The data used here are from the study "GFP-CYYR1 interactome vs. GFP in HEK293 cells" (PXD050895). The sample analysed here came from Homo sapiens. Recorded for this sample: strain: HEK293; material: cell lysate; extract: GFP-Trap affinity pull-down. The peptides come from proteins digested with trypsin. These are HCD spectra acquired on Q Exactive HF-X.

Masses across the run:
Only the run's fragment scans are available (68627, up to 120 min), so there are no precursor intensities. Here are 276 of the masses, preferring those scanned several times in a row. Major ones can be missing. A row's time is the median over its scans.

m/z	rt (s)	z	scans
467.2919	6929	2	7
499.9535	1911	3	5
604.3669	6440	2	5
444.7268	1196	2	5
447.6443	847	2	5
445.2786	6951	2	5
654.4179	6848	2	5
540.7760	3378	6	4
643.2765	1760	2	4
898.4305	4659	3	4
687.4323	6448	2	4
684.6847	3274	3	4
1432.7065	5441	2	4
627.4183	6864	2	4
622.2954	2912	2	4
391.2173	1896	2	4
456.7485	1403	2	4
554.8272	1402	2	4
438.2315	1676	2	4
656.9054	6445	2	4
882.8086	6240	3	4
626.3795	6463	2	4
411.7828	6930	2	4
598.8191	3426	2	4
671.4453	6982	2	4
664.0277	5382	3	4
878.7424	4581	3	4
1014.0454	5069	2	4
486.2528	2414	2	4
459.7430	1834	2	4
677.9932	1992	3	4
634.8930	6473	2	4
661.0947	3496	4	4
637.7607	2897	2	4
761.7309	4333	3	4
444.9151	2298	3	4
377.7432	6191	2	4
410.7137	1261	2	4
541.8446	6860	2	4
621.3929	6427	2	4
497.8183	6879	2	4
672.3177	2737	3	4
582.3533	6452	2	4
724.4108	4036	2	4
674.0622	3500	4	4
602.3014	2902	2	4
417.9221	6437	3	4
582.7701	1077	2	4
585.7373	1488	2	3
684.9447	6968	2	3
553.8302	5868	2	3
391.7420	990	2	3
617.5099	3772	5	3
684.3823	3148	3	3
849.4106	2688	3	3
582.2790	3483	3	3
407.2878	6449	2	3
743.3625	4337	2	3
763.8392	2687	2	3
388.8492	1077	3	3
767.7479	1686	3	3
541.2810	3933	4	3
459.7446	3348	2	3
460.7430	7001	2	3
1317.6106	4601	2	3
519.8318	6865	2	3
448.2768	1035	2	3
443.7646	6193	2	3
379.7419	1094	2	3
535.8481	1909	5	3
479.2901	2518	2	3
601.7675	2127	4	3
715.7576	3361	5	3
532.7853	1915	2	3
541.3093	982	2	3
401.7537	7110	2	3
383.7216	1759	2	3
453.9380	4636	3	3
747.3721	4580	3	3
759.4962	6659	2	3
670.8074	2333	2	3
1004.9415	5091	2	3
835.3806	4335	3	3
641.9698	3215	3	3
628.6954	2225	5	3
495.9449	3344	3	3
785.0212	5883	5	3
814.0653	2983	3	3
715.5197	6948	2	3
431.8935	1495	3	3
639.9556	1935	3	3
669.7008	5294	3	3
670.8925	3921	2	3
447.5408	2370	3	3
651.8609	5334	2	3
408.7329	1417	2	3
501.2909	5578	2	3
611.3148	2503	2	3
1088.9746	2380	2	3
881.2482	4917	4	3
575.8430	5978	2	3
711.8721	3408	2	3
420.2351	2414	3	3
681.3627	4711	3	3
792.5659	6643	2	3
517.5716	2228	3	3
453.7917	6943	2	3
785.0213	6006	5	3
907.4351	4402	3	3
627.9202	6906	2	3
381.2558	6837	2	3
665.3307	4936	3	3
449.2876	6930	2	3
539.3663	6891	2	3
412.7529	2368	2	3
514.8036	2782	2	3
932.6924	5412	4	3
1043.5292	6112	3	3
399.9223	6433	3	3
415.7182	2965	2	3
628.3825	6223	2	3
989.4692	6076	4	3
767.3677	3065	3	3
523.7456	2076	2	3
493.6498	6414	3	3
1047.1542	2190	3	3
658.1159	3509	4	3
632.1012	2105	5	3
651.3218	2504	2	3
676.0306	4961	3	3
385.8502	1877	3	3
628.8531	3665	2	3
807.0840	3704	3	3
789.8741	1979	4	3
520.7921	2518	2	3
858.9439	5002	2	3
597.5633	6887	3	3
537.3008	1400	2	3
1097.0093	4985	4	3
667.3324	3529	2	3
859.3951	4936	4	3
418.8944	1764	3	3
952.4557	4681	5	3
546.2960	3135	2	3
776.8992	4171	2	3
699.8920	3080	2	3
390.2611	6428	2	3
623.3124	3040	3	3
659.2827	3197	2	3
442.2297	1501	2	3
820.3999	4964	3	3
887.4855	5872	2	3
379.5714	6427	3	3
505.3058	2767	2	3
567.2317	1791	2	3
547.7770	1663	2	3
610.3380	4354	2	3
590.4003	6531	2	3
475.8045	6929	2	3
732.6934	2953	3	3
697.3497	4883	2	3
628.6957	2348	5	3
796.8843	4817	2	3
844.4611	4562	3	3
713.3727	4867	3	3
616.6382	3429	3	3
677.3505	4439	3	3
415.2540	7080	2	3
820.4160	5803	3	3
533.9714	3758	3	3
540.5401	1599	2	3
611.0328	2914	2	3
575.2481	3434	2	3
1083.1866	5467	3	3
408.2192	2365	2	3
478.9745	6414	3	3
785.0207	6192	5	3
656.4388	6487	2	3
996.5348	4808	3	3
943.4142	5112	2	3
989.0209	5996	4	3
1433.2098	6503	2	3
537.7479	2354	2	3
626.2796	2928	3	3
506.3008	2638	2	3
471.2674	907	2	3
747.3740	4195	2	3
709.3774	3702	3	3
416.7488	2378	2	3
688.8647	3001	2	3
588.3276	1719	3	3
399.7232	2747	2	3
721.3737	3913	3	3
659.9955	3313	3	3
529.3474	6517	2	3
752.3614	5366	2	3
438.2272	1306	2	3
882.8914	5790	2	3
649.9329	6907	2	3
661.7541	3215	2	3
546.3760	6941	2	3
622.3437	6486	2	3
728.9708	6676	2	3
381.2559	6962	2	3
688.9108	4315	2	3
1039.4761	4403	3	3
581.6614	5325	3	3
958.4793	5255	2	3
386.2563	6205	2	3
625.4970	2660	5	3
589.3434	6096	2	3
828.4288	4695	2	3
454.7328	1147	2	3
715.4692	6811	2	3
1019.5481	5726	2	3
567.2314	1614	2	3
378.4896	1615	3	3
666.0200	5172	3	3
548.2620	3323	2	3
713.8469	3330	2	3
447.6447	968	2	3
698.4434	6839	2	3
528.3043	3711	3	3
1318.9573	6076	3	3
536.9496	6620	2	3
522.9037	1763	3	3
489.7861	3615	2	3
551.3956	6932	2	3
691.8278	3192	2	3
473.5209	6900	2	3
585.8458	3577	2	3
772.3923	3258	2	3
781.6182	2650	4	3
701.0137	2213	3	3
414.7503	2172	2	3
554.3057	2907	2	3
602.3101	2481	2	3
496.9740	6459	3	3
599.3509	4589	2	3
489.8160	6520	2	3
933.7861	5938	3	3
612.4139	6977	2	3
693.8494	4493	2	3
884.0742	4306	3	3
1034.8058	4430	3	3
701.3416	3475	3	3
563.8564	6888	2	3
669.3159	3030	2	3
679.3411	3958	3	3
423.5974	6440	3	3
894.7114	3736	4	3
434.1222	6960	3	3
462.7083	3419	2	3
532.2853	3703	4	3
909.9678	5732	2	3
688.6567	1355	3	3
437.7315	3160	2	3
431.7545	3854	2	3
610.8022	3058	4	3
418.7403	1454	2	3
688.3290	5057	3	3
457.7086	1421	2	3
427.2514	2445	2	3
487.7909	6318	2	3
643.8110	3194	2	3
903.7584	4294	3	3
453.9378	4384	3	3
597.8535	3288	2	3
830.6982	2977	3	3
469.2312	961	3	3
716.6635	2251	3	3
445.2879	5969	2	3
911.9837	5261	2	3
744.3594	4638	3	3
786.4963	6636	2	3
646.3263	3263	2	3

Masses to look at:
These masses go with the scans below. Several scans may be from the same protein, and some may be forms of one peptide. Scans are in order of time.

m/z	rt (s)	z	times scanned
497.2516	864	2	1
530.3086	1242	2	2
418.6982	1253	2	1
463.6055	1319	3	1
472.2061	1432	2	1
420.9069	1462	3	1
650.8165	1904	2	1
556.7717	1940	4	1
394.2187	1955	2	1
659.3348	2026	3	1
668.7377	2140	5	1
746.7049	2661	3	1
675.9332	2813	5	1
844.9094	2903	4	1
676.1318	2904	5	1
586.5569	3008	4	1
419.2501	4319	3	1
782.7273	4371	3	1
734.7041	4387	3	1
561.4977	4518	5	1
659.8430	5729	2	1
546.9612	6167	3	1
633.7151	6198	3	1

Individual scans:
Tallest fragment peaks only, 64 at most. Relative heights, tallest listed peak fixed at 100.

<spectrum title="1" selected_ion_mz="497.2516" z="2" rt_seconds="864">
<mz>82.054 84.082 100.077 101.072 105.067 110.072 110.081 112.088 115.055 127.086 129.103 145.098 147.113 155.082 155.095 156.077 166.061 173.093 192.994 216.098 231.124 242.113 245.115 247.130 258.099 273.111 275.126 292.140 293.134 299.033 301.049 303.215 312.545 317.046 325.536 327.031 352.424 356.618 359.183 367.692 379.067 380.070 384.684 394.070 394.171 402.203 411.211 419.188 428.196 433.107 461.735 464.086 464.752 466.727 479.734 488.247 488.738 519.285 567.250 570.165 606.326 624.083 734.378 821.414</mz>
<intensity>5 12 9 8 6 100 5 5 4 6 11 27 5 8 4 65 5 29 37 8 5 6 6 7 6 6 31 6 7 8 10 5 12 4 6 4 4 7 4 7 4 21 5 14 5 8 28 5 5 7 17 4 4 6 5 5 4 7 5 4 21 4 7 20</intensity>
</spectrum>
Annotation: [(147.113, "y1 +K"), (303.215, "y2 +R"), (519.285, "y4 +SE"), (606.326, "y5 +S"), (734.378, "y6 +Q"), (367.692, "y6^2"), (821.414, "y7 +S"), (411.211, "y7^2"), (461.735, "y8^2 +T"), (173.093, "b2 +AT"), (129.103, "y1-18"), (359.183, "y6-17^2"), (402.203, "y7-18^2"), (155.082, "b2-18"), (242.113, "b3-18"), (145.098, "a2"), (488.247, "p-18^2"), (488.738, "p-17^2"), (84.082, "imm(K-17)"), (101.072, "imm(Q)"), (112.088, "imm(R-17)")]
Likeliest peptide: ATSQSSERK
Confidence: 99%

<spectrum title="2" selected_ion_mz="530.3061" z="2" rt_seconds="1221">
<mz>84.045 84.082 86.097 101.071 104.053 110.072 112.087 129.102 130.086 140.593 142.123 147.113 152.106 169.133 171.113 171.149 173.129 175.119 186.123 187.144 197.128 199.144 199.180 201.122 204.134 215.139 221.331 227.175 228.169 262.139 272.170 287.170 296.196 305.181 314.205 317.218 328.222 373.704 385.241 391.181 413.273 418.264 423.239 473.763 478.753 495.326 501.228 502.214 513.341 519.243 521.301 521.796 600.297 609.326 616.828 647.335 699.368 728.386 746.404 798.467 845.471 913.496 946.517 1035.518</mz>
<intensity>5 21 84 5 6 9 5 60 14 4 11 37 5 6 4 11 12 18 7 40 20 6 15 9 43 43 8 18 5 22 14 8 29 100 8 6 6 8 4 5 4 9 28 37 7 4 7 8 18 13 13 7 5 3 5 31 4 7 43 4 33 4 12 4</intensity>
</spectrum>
Annotation: [(147.113, "y1 +K"), (262.139, "y2 +D"), (391.181, "y3 +E"), (519.243, "y4 +Q"), (647.335, "y5 +K"), (746.404, "y6 +V"), (373.704, "y6^2"), (845.471, "y7 +V"), (423.239, "y7^2"), (946.517, "y8 +T"), (473.763, "y8^2"), (215.139, "b2 +LT"), (314.205, "b3 +V"), (413.273, "b4 +V"), (798.467, "b7 +KQE"), (913.496, "b8 +D"), (129.102, "y1-18"), (130.086, "y1-17"), (501.228, "y4-18"), (502.214, "y4-17"), (728.386, "y6-18"), (197.128, "b2-18"), (296.196, "b3-18"), (187.144, "a2"), (521.301, "p-18^2"), (521.796, "p-17^2"), (171.149, "int. VV-28"), (173.129, "int. TV-28"), (199.144, "int. VV"), (201.122, "int. TV"), (228.169, "int. VK"), (84.045, "imm(E-18)"), (84.082, "imm(K-17)"), (86.097, "imm(L/I)"), (101.071, "imm(Q)")]
Likeliest peptide: LTVVKQEDK
Confidence: 99%

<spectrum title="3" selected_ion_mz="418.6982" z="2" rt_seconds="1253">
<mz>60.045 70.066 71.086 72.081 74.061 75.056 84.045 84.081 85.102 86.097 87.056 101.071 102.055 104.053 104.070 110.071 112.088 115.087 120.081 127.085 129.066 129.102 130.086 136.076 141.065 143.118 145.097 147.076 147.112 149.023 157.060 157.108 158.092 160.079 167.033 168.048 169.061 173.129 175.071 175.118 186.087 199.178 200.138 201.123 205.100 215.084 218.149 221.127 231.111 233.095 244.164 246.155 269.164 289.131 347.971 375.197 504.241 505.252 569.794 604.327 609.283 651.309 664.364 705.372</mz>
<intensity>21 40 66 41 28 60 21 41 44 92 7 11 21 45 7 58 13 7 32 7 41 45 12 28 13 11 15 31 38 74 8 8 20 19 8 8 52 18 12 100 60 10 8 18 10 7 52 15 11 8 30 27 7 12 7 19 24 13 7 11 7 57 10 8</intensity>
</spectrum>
Annotation: [(175.118, "y1 +R"), (246.155, "y2 +A"), (375.197, "y3 +E"), (504.241, "y4 +E"), (651.309, "y5 +F"), (186.087, "b2 +GQ"), (157.108, "y1-18"), (169.061, "b2-17"), (158.092, "a2"), (84.045, "imm(E-18)"), (101.071, "imm(Q)"), (102.055, "imm(E)"), (112.088, "imm(R-17)"), (120.081, "imm(F)")]
Likeliest peptide: GQFEEAR
Confidence: 99%

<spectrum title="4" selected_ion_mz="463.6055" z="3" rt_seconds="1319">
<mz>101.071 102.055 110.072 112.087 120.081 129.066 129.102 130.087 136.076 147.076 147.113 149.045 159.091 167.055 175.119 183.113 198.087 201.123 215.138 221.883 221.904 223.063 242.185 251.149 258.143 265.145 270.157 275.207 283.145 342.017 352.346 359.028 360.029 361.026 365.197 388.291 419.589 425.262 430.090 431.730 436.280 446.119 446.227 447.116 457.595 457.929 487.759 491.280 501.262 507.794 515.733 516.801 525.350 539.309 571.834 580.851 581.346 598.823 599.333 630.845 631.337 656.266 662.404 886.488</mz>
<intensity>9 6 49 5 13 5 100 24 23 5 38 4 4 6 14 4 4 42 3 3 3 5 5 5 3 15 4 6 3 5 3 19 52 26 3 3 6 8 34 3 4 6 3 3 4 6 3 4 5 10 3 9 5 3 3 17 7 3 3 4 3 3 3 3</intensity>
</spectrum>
Annotation: [(147.113, "y1 +K"), (275.207, "y2 +K"), (388.291, "y3 +L"), (525.350, "y4 +H"), (662.404, "y5 +H"), (516.801, "y8^2 +EIQ"), (580.851, "y9^2 +K"), (425.262, "y10^3 +L"), (599.333, "b5"), (501.262, "b8^2 +QHH"), (129.102, "y1-18"), (130.087, "y1-17"), (507.794, "y8-18^2"), (571.834, "y9-18^2"), (201.123, "a2"), (457.595, "p-18^3"), (457.929, "p-17^3"), (101.071, "imm(Q)"), (102.055, "imm(E)"), (110.072, "imm(H)")]
Likeliest peptide: DLKEIQHHLKK
Confidence: 99%

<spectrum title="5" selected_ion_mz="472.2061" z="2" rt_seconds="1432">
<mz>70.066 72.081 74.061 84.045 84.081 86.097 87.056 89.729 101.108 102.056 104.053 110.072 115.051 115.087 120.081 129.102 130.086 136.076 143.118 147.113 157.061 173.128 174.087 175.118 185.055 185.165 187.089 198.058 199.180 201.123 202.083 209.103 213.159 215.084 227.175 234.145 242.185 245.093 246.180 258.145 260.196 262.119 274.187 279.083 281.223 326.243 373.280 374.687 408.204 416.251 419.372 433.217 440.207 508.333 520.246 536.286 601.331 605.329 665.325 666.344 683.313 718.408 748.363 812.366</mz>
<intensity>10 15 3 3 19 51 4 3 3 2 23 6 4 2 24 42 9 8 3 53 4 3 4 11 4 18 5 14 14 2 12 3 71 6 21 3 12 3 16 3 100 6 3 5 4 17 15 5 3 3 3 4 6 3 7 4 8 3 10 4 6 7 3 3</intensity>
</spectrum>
Annotation: [(175.118, "y1 +R"), (536.286, "y4 +IM[Oxidation]T"), (665.325, "y5 +E"), (812.366, "y6 +M[Oxidation]"), (279.083, "b2 +MM[Oxidation]"), (601.331, "y5-64"), (748.363, "y6-64"), (215.084, "b2-64"), (440.207, "p-64^2"), (74.061, "imm(T)"), (84.045, "imm(E-18)"), (86.097, "imm(L/I)"), (102.056, "imm(E)"), (104.053, "imm(M)")]
Likeliest peptide: MM[Oxidation]EIM[Oxidation]TR
Confidence: 55%
Other contenders: M[Oxidation]MEIM[Oxidation]TR - 35%
Positional isomers that this scan does not fully resolve.

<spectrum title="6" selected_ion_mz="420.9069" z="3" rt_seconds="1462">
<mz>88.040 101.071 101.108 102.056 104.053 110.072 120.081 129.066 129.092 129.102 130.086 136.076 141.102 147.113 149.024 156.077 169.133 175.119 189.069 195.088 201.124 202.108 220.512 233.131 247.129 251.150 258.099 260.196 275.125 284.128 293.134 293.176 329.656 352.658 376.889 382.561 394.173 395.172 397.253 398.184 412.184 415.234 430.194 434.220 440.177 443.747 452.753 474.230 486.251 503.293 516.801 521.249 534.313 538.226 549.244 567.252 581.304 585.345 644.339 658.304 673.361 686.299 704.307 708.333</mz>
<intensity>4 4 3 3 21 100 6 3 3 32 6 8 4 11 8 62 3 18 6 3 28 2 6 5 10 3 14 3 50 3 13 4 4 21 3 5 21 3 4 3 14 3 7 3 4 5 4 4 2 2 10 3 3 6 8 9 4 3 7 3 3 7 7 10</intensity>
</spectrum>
Compared with scan 4, the neutral mass is about 128.10 Da lighter. The peaks in common include scan 4's y1. Moved by the same mass, divided by the ion's charge: scan 4's y3 to 260.196 (y2 here), y4 to 397.253 (y3 here), y5 to 534.313 (y4 here), y8^2 to 452.753 (y7^2 here), y9^2 to 516.801 (y8^2 here).
Annotation: [(147.113, "y1 +K"), (260.196, "y2 +L"), (397.253, "y3 +H"), (534.313, "y4 +H"), (452.753, "y7^2 +EIQ"), (516.801, "y8^2 +K"), (382.561, "y9^3 +L"), (486.251, "b4"), (129.102, "y1-18"), (130.086, "y1-17"), (443.747, "y7-18^2"), (88.040, "a1"), (201.124, "a2"), (415.234, "p-17^3"), (101.071, "imm(Q)"), (101.108, "imm(K)"), (102.056, "imm(E)"), (110.072, "imm(H)")]
Likeliest peptide: DLKEIQHHLK
Confidence: 99%

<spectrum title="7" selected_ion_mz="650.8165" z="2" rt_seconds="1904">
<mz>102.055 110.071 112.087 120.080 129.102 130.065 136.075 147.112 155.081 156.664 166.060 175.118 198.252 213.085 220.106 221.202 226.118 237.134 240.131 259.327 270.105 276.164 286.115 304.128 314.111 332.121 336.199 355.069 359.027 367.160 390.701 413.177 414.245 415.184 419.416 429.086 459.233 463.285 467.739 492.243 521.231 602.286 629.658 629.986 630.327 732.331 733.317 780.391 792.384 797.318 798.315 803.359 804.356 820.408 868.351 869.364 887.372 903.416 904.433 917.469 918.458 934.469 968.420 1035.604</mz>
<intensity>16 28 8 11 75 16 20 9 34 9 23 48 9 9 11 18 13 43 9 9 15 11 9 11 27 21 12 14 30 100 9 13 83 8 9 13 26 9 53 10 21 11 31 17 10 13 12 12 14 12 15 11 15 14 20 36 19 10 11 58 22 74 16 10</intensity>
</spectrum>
Annotation: [(175.118, "y1 +R"), (414.245, "y4 +PAA"), (780.391, "y8"), (390.701, "y8^2"), (934.469, "y10 +PG"), (467.739, "y10^2"), (602.286, "y13^2 +GPD"), (155.081, "b2 +PG"), (367.160, "b4 +PD"), (521.231, "b6 +PG"), (887.372, "b10"), (459.233, "y10-17^2"), (869.364, "b10-18"), (240.131, "int. PAA"), (270.105, "int. GPD"), (112.087, "imm(R-17)")]
Likeliest peptide: PGPDPGPGPDPAAR
Confidence: 70%
Other contenders: none of these - 30%

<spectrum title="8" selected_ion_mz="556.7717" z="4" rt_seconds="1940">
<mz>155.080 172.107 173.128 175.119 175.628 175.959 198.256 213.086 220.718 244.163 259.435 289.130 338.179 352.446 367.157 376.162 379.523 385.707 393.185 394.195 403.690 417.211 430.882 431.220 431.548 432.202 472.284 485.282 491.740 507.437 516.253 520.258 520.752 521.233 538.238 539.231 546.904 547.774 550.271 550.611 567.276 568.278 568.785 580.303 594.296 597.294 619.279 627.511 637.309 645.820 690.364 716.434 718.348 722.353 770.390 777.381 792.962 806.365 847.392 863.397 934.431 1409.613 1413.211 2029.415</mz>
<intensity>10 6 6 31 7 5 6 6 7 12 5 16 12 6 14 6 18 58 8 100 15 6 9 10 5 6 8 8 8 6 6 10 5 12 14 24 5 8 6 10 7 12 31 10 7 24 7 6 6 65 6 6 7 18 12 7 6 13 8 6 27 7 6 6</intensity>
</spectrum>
Annotation: [(175.119, "y1 +R"), (385.707, "y7^2"), (491.740, "y9^2 +PD"), (520.258, "y10^2 +G"), (568.785, "y11^2 +P"), (379.523, "y11^3"), (597.294, "y12^2 +G"), (645.820, "y13^2 +P"), (430.882, "y13^3"), (718.348, "y22^3"), (568.278, "b6"), (722.353, "b8 +PG"), (934.431, "b10 +PD"), (516.253, "b11^2 +P"), (847.392, "b19^2"), (637.309, "y13-17^2"), (550.271, "b6-18"), (155.080, "int. GP"), (213.086, "int. DP"), (367.157, "int. DPGP"), (521.233, "int. PGPDPG"), (594.296, "int. PARDPG"), (431.220, "y13^3 13C")]
Likeliest peptide: AGPARDPGPDPGPGPDPAARCPR
Confidence: 99%

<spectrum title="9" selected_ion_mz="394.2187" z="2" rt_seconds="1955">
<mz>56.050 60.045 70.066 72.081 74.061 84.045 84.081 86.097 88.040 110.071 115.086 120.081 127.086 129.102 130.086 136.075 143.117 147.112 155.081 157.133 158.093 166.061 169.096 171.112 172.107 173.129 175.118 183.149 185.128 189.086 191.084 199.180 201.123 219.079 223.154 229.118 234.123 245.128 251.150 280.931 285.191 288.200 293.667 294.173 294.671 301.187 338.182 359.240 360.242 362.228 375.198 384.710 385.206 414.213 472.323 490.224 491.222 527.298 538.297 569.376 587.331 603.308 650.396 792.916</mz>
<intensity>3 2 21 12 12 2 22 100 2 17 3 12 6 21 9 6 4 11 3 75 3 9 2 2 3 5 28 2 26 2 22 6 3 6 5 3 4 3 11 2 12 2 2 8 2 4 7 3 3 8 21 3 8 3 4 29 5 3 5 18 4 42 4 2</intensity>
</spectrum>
Annotation: [(175.118, "y1 +R"), (375.198, "y3 +AE"), (490.224, "y4 +D"), (603.308, "y5 +L"), (185.128, "b2 +AL"), (158.093, "y1-17"), (157.133, "a2"), (201.123, "int. LD-28"), (229.118, "int. LD"), (84.045, "imm(E-18)"), (86.097, "imm(L/I)"), (88.040, "imm(D)")]
Likeliest peptide: ALLDAER
Confidence: 85%
Other contenders: none of these - 15%

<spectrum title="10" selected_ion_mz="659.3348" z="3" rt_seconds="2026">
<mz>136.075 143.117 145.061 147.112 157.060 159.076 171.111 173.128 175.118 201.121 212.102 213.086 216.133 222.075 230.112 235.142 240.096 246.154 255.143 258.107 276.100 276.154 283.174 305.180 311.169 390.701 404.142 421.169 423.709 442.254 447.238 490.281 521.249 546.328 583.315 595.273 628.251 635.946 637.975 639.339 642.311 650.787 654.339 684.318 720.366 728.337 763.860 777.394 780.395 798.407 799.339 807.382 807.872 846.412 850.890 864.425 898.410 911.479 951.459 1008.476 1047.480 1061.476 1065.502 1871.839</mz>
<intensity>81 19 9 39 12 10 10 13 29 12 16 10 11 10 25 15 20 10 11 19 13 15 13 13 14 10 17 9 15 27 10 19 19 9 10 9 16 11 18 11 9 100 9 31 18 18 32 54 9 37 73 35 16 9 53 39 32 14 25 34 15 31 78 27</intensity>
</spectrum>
Annotation: [(147.112, "y1 +K"), (276.154, "y2 +E"), (490.281, "y4 +TL"), (720.366, "y6 +TE"), (777.394, "y7 +G"), (864.425, "y8 +S"), (951.459, "y9 +S"), (1008.476, "y10 +G"), (1065.502, "y11 +G"), (145.061, "b2 +GS"), (583.315, "b7"), (798.407, "b10 +GTG"), (911.479, "b11 +L"), (846.412, "y8-18"), (423.709, "y8-18^2"), (1047.480, "y11-18"), (255.143, "b3-18"), (780.395, "b10-18"), (390.701, "b10-18^2"), (447.238, "b11-18^2"), (212.102, "int. PGG"), (283.174, "int. KPG"), (311.169, "int. PGGV")]
Likeliest peptide: GSKPGGVGTGLGGSSGTETLEK
Confidence: 99%
Probably mixed in: QEYVDYSESAK, charge 2, m/z 659.79; its peaks: b2 258.107, y3 305.180, b3 421.169, y5 521.249, y6 684.318, y7 799.339, y8 898.410, y9 1061.476

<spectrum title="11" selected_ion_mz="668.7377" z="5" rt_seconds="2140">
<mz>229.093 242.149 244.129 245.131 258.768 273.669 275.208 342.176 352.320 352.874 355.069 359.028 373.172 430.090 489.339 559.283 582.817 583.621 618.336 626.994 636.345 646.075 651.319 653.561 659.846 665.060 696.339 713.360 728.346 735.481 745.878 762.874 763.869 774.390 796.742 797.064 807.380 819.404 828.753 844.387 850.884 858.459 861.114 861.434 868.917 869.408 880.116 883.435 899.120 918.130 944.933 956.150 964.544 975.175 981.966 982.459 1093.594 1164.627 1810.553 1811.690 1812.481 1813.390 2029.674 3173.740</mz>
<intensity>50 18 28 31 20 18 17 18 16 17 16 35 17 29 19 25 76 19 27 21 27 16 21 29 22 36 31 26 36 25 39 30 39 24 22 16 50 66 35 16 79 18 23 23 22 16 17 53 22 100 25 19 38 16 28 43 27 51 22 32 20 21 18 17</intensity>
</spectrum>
Annotation: [(559.283, "y5"), (713.360, "y7 +GP"), (762.874, "y14^2"), (868.917, "y16^2 +PD"), (981.966, "y18^2 +PE"), (828.753, "y23^3"), (861.114, "y24^3 +P"), (880.116, "y25^3 +G"), (899.120, "y26^3 +G"), (918.130, "y27^3 +G"), (245.131, "b2 +IM"), (696.339, "y7-17"), (229.093, "int. NGG"), (342.176, "int. NGGI"), (982.459, "y18^2 13C")]
Likeliest peptide: IMNGGIGGGPPPAKKPEPDAREEQPTGPPAESR at M+2
Confidence: 75%
Other contenders: IMN[Deamidated]GGIGGGPPPAKKPEPDAREEQPTGPPAESR at M+1 - 15%
The 1 Da shift has two readings: isotope or deamidation.

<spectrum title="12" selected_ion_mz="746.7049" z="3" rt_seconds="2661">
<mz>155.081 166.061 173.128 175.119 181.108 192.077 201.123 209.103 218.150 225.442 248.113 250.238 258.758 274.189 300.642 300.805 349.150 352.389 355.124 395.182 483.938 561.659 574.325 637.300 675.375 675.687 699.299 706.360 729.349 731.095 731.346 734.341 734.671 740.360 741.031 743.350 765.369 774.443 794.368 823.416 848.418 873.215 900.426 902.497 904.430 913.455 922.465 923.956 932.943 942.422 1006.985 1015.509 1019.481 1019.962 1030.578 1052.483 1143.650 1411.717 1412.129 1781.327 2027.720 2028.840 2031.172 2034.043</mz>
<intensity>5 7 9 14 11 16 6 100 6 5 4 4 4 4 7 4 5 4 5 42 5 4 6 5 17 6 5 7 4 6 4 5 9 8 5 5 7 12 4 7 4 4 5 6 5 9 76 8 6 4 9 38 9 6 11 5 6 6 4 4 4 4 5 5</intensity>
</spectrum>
Annotation: [(175.119, "y1 +R"), (574.325, "y6"), (675.375, "y7 +T"), (774.443, "y8 +V"), (902.497, "y9 +Q"), (1411.717, "y13"), (706.360, "y13^2"), (823.416, "y15^2 +SF"), (922.465, "y17^2 +PT"), (1015.509, "y18^2 +W"), (209.103, "b2 +AH"), (395.182, "b3 +W"), (913.455, "y17-18^2"), (1006.985, "y18-17^2"), (181.108, "a2"), (741.031, "p-17^3"), (173.128, "int. VT-28"), (201.123, "int. VT")]
Likeliest peptide: AHWPTSFHEDKQVTSALAGR
Confidence: 90%

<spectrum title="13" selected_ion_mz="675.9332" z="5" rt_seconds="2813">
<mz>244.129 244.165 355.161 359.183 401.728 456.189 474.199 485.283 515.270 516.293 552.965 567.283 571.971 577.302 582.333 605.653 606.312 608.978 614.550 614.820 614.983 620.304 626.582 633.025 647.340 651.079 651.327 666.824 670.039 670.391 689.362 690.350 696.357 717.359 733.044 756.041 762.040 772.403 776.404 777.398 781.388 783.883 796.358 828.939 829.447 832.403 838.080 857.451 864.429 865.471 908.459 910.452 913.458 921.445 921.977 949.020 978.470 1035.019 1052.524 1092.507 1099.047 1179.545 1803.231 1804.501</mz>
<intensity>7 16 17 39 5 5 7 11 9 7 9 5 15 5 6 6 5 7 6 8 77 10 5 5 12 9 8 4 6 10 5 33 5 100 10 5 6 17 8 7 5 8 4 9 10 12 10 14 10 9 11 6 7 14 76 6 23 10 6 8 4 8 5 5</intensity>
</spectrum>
Annotation: [(244.165, "y2 +PK"), (620.304, "y6"), (717.359, "y7 +P"), (359.183, "y7^2"), (864.429, "y8 +F"), (921.445, "y9 +G"), (978.470, "y10 +G"), (1092.507, "y11 +N"), (1179.545, "y12 +S"), (577.302, "b4"), (401.728, "b6^2 +PK"), (772.403, "b12^2"), (515.270, "b12^3"), (828.939, "b13^2 +L"), (552.965, "b13^3"), (857.451, "b14^2 +G"), (571.971, "b14^3"), (921.977, "b15^2 +E"), (614.983, "b15^3"), (647.340, "b16^3 +P"), (1035.019, "b17^2 +E"), (690.350, "b17^3"), (1099.047, "b18^2 +Q"), (733.044, "b18^3"), (762.040, "b19^3 +S"), (838.080, "b22^3 +NGG"), (913.458, "b15-17^2"), (355.161, "int. PEQ"), (474.199, "int. PCTTA"), (829.447, "b13^2 13C")]
Likeliest peptide: REYKPKPREPFDLGEPEQSNGGFPCTTAPK
Confidence: 99%

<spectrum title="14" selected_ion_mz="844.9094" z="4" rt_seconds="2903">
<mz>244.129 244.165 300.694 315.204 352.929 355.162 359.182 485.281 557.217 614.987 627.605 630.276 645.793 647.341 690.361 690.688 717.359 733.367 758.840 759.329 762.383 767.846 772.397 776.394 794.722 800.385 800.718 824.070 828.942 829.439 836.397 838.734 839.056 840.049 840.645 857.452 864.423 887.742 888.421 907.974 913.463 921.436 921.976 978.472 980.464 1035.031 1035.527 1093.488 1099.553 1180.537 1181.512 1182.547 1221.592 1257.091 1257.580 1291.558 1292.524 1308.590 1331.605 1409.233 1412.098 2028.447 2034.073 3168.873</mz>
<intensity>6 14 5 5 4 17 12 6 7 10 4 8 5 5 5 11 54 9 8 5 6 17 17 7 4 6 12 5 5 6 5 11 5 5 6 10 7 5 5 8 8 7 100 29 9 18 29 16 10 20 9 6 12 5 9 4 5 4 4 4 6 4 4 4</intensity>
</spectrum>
Against scan 13, the neutral mass is about 0.98 Da heavier. The peaks in common include scan 13's b17^2, b17^3, y2, y7, y7^2, y8, y9 and y10. Shifted by that mass: scan 13's y11 to 1093.488, y12 to 1180.537.
Annotation: [(244.165, "y2 +PK"), (315.204, "y3 +A"), (717.359, "y7"), (359.182, "y7^2"), (864.423, "y8 +F"), (921.436, "y9 +G"), (978.472, "y10 +G"), (1093.488, "y11 +N[Deamidated]"), (1180.537, "y12 +S"), (1308.590, "y13 +Q"), (767.846, "y15^2 +PE"), (772.397, "b12^2"), (828.942, "b13^2 +L"), (857.452, "b14^2 +G"), (921.976, "b15^2 +E"), (614.987, "b15^3"), (647.341, "b16^3 +P"), (1035.031, "b17^2 +E"), (690.361, "b17^3"), (800.385, "b20^3 +QSN[Deamidated]"), (1257.091, "b22^2 +GG"), (1291.558, "y13-17"), (645.793, "y13-18^2"), (758.840, "y15-18^2"), (759.329, "y15-17^2"), (913.463, "b15-17^2"), (840.645, "p-17^4"), (355.162, "int. PEQ"), (557.217, "int. PEQSN[Deamidated]"), (800.718, "b20^3 13C"), (829.439, "b13^2 13C"), (1035.527, "b17^2 13C")]
Likeliest peptide: REYKPKPREPFDLGEPEQSN[Deamidated]GGFPCTTAPK
Confidence: 90%

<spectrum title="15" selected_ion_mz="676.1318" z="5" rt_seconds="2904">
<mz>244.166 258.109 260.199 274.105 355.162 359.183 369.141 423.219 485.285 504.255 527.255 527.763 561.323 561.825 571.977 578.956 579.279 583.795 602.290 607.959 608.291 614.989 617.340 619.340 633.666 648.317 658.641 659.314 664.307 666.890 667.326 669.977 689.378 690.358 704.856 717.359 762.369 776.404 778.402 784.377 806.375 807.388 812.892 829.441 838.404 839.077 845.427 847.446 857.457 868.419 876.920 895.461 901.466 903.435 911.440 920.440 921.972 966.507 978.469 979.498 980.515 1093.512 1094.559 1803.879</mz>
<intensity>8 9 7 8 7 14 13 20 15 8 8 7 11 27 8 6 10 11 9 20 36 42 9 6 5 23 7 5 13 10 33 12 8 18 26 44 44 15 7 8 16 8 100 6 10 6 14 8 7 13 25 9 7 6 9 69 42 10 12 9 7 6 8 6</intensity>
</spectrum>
The same neutral mass as scan 14, in a different charge state and at about the same time. Recurring here: scan 14's b15^2, b15^3, b17^3, y2, y7, y7^2, y10 and y11.
Annotation: [(244.166, "y2 +PK"), (717.359, "y7"), (359.183, "y7^2"), (978.469, "y10 +GGF"), (1093.512, "y11 +N[Deamidated]"), (857.457, "b14^2"), (571.977, "b14^3"), (921.972, "b15^2 +E"), (614.989, "b15^3"), (690.358, "b17^3 +PE"), (838.404, "b22^3"), (602.290, "y6-18"), (903.435, "y9-18"), (355.162, "int. PEQ")]
Likeliest peptide: REYKPKPREPFDLGEPEQSN[Deamidated]GGFPCTTAPK
Confidence: 75%
Other contenders: REYKPKPREPFDLGEPEQ[Deamidated]SNGGFPCTTAPK - 5%; none of these - 20%
Positional isomers that this scan does not fully resolve.

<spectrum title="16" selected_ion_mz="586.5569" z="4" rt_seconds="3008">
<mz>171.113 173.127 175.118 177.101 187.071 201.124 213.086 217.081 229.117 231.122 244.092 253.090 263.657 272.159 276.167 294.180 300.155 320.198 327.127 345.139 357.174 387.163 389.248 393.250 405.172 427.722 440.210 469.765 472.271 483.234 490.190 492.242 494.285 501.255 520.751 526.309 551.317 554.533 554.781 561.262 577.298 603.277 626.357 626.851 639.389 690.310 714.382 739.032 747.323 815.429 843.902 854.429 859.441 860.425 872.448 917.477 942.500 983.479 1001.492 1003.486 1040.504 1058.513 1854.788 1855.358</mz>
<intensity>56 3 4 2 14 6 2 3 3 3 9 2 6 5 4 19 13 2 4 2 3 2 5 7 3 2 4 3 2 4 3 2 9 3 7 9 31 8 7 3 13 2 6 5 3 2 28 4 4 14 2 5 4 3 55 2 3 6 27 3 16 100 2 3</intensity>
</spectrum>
Annotation: [(175.118, "y1 +R"), (276.167, "y2 +T"), (389.248, "y3 +L"), (526.309, "y4 +H"), (263.657, "y4^2"), (639.389, "y5 +I"), (320.198, "y5^2"), (626.357, "y11^2"), (917.477, "y17^2"), (739.032, "y20^3 +HDE"), (554.533, "y20^4"), (843.902, "b16-18^2"), (554.781, "y20^4 13C")]
Likeliest peptide: KHDEASSLSHPDLTSVIHLTR
Confidence: 90%

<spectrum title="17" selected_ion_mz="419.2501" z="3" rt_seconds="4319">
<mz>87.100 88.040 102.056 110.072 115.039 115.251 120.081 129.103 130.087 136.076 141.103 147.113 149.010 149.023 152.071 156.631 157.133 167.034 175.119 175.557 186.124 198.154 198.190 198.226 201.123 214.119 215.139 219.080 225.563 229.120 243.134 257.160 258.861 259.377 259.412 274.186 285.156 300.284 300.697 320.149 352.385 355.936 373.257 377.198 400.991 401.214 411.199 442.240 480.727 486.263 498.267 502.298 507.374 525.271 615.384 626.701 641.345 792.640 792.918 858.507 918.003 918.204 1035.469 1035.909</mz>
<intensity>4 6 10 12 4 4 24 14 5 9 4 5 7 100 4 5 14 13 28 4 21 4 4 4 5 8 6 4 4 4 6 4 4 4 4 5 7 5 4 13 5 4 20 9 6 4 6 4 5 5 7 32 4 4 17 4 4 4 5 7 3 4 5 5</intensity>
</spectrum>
Annotation: [(175.119, "y1 +R"), (274.186, "y2 +V"), (373.257, "y3 +V"), (502.298, "y4 +E"), (615.384, "y5 +L"), (858.507, "y8 +SGV"), (214.119, "b2 +NV"), (285.156, "b3 +A"), (525.271, "b6-17"), (186.124, "a2"), (257.160, "a3"), (102.056, "imm(E)")]
Likeliest peptide: NVALSGVLEVVR
Confidence: 99%

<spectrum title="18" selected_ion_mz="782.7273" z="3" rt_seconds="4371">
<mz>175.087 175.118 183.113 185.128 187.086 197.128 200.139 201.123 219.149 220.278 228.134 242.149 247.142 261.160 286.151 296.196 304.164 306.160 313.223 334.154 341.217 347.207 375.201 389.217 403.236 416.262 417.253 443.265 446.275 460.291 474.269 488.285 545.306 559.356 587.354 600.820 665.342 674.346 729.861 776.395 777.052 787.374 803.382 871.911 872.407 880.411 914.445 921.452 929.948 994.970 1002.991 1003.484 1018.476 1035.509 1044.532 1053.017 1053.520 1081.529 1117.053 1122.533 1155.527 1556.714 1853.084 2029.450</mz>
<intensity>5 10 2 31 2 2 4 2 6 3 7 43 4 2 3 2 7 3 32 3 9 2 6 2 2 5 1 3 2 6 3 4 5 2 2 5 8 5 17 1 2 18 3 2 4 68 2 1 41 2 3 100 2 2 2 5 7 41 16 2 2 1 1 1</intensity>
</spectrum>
Annotation: [(175.118, "y1 +R"), (416.262, "y3 +LQ"), (545.306, "y4 +E"), (674.346, "y5 +E"), (803.382, "y6 +E"), (1044.532, "y8 +IQ"), (600.820, "y9^2 +R"), (665.342, "y10^2 +E"), (729.861, "y11^2 +E"), (787.374, "y12^2 +D"), (880.411, "y13^2 +W"), (929.948, "y14^2 +V"), (1003.484, "y15^2 +F"), (1053.017, "y16^2 +V"), (1081.529, "y17^2 +G"), (1117.053, "y18^2 +A"), (185.128, "b2 +LA"), (242.149, "b3 +G"), (341.217, "b4 +V"), (488.285, "b5 +F"), (587.354, "b6 +V"), (286.151, "y2-17"), (1556.714, "y12-17"), (871.911, "y13-17^2"), (994.970, "y15-17^2"), (313.223, "a4"), (460.291, "a5"), (559.356, "a6"), (777.052, "p-17^3"), (219.149, "int. VF-28"), (228.134, "int. AGV"), (247.142, "int. VF"), (304.164, "int. GVF"), (375.201, "int. AGVF"), (403.236, "int. GVFV"), (872.407, "y13-17^2 13C"), (1053.520, "y16^2 13C")]
Likeliest peptide: LAGVFVWDEERIQEEELQR
Confidence: 99%

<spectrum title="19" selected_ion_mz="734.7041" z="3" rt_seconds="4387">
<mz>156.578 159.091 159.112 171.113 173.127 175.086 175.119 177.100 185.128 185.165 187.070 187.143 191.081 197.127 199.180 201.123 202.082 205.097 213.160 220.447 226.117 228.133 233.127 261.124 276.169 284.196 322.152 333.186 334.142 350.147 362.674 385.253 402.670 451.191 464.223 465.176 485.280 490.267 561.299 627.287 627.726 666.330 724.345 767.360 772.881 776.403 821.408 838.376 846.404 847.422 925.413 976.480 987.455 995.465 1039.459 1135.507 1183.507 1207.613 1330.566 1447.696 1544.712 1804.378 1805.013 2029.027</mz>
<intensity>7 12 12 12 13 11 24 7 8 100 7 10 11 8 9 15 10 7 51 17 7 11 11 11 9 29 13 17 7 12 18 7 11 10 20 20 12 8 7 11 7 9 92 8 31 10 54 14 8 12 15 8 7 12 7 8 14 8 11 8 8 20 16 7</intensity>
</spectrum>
Annotation: [(175.119, "y1 +R"), (276.169, "y2 +T"), (333.186, "y3 +G"), (464.223, "y4 +M"), (627.287, "y5 +Y"), (724.345, "y6 +P"), (362.674, "y6^2"), (838.376, "y7 +N"), (925.413, "y8 +S"), (1039.459, "y9 +N"), (1183.507, "y11 +GS"), (1330.566, "y12 +F"), (995.465, "y18^2"), (213.160, "b2 +VI"), (284.196, "b3 +A"), (185.165, "a2"), (171.113, "int. AV"), (177.100, "int. FG-28"), (185.128, "int. IA"), (202.082, "int. SN"), (205.097, "int. FG"), (233.127, "int. PY-28"), (261.124, "int. PY"), (490.267, "int. VFKD")]
Likeliest peptide: VIAVFKDVFGSNSNPYMGTR
Confidence: 99%

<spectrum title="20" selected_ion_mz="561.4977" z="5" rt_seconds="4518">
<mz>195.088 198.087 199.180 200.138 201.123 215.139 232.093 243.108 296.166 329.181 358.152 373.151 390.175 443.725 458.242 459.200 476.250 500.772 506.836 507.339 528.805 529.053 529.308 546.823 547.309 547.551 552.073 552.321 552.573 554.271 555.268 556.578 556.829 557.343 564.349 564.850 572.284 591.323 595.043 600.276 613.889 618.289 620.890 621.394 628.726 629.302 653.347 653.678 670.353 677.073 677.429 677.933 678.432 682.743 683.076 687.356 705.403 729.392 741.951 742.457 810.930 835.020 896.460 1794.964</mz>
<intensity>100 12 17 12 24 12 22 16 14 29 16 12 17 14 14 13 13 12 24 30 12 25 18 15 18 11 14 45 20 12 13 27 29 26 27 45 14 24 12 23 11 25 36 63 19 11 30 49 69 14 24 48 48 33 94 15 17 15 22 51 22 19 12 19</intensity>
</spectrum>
Annotation: [(810.930, "y13^2"), (729.392, "y18^3"), (243.108, "b2 +QN"), (390.175, "b3 +F"), (618.289, "b5 +ID"), (373.151, "b3-17"), (600.276, "b5-18")]
Likeliest peptide: QNFIDPLQNLCEKDLKEIQHHLK
Confidence: 60%
Other contenders: none of these - 40%

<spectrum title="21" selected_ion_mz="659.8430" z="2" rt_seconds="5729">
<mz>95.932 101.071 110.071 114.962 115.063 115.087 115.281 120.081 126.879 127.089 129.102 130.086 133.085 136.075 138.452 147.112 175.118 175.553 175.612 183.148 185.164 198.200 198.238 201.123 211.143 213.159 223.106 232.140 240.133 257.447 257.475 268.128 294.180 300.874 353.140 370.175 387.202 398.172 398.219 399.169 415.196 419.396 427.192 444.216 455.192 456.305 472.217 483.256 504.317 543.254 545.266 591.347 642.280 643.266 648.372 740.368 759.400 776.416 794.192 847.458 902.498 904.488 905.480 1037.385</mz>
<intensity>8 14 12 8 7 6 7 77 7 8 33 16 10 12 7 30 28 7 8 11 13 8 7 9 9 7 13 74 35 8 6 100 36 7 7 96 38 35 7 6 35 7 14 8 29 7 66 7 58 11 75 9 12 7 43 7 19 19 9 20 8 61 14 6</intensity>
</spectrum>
Annotation: no ion series assigned
Likeliest peptide: unassigned

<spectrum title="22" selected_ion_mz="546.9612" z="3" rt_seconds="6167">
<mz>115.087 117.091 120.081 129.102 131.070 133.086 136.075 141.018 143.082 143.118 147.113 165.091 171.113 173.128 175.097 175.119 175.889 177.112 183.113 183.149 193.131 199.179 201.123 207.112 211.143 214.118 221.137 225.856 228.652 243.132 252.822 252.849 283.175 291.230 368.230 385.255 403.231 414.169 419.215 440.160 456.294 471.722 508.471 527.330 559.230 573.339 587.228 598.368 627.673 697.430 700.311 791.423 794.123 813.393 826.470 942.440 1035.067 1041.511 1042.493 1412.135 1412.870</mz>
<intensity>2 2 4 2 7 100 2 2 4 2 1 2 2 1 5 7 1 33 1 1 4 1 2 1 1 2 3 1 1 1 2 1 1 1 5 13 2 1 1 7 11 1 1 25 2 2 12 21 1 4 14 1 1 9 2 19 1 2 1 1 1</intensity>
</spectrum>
Annotation: [(175.119, "y1 +R"), (385.255, "y3 +PL"), (193.131, "y3^2"), (456.294, "y4 +A"), (228.652, "y4^2"), (527.330, "y5 +A"), (598.368, "y6 +A"), (697.430, "y7 +V"), (826.470, "y8 +E"), (440.160, "b3 +[Acetyl]-MEH"), (587.228, "b4 +F"), (700.311, "b5 +L"), (813.393, "b6 +L"), (942.440, "b7 +E"), (471.722, "b7^2"), (1041.511, "b8 +V"), (368.230, "y3-17"), (559.230, "a4"), (115.087, "int. AA-28"), (143.082, "int. AA"), (143.118, "int. VA-28"), (171.113, "int. VA"), (183.149, "int. PL-28"), (211.143, "int. PL"), (214.118, "int. AAA"), (243.132, "int. LE"), (120.081, "imm(F)")]
Likeliest peptide: [Acetyl]-MEHFLLEVAAAPLR
Confidence: 99%

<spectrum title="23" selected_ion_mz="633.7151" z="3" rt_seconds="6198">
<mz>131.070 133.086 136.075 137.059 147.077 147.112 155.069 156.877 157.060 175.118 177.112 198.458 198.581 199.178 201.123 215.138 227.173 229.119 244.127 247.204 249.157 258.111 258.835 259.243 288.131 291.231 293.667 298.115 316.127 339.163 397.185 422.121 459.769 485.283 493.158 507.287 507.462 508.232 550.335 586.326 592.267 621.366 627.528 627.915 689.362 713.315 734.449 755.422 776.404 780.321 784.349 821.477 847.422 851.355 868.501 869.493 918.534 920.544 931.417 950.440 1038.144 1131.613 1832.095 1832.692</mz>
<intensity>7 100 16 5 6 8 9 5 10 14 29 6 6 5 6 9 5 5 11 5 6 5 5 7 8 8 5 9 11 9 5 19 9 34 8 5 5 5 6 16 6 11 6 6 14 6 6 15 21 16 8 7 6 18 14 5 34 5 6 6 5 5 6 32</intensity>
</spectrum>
Annotation: [(175.118, "y1 +R"), (550.335, "y4 +VYL"), (621.366, "y5 +A"), (734.449, "y6 +L"), (821.477, "y7 +S"), (918.534, "y8 +P"), (459.769, "y8^2"), (244.127, "b2 +KD"), (755.422, "b7"), (868.501, "b8 +L"), (136.075, "imm(Y)")]
Likeliest peptide: KDVILADLLPSLAVYLR
Confidence: 99%

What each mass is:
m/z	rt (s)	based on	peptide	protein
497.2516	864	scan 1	ATSQSSERK	STARD7
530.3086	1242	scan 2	LTVVKQEDK	SEC24C
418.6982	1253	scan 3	GQFEEAR	ADAT3
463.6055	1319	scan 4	DLKEIQHHLKK	SH3GL1
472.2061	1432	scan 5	MM[Oxidation]EIM[Oxidation]TR (site uncertain)	RPS3A
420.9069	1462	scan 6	DLKEIQHHLK	SH3GL1
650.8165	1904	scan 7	PGPDPGPGPDPAAR (uncertain)	TRIM65, if the peptide is right
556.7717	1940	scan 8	AGPARDPGPDPGPGPDPAARCPR	TRIM65
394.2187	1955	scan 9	ALLDAER	TRIM65
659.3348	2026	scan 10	GSKPGGVGTGLGGSSGTETLEK	OTUD7B
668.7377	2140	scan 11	IMNGGIGGGPPPAKKPEPDAREEQPTGPPAESR at M+2 (uncertain)	OTUD7B
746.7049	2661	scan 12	AHWPTSFHEDKQVTSALAGR	ADAT3
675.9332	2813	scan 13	REYKPKPREPFDLGEPEQSNGGFPCTTAPK	SH3GL1
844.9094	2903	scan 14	REYKPKPREPFDLGEPEQSN[Deamidated]GGFPCTTAPK	SH3GL1
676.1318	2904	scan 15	REYKPKPREPFDLGEPEQSN[Deamidated]GGFPCTTAPK (site uncertain)	SH3GL1
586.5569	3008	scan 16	KHDEASSLSHPDLTSVIHLTR	MDN1
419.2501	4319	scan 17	NVALSGVLEVVR	TRIM65
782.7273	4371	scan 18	LAGVFVWDEERIQEEELQR	STARD7
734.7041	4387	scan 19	VIAVFKDVFGSNSNPYMGTR	MDN1
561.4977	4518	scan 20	QNFIDPLQNLCEKDLKEIQHHLK (uncertain)	SH3GL1, if the peptide is right
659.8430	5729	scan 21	unknown	-
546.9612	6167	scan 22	[Acetyl]-MEHFLLEVAAAPLR	MDN1
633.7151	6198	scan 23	KDVILADLLPSLAVYLR	DHRS7B

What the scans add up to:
- Scans 1 and 18: 2 peptides of StAR-related lipid transfer protein 7, mitochondrial (STARD7, Q9NQZ5). These scans cover residues 79-97 and 349-357 of its 370 residues.
- Scans 3 and 12: 2 peptides of Probable inactive tRNA-specific adenosine deaminase-like protein 3 (ADAT3, Q96EY9). These scans cover residues 137-163 of its 351 residues.
- Scans 4, 6, 13, 14 and 15: 3 peptides of Endophilin-A2 (SH3GL1, Q99961). These scans cover residues 150-160 and 253-282 of its 368 residues. Scan 20 may belong here too.
- Scans 8, 9 and 17: 3 peptides of E3 ubiquitin-protein ligase TRIM65 (TRIM65, Q6PJ69). These scans cover residues 63-97 and 128-134 of its 517 residues. Scan 7 may belong here too.
- Scans 10 and 11: 2 peptides of OTU domain-containing protein 7B (OTUD7B, Q6GQQ9). These scans cover residues 529-550 and 652-684 of its 843 residues.
- Scans 16, 19 and 22: 3 peptides of Midasin (MDN1, Q9NU22). These scans cover residues 1-14, 1990-2009 and 2906-2926 of its 5596 residues.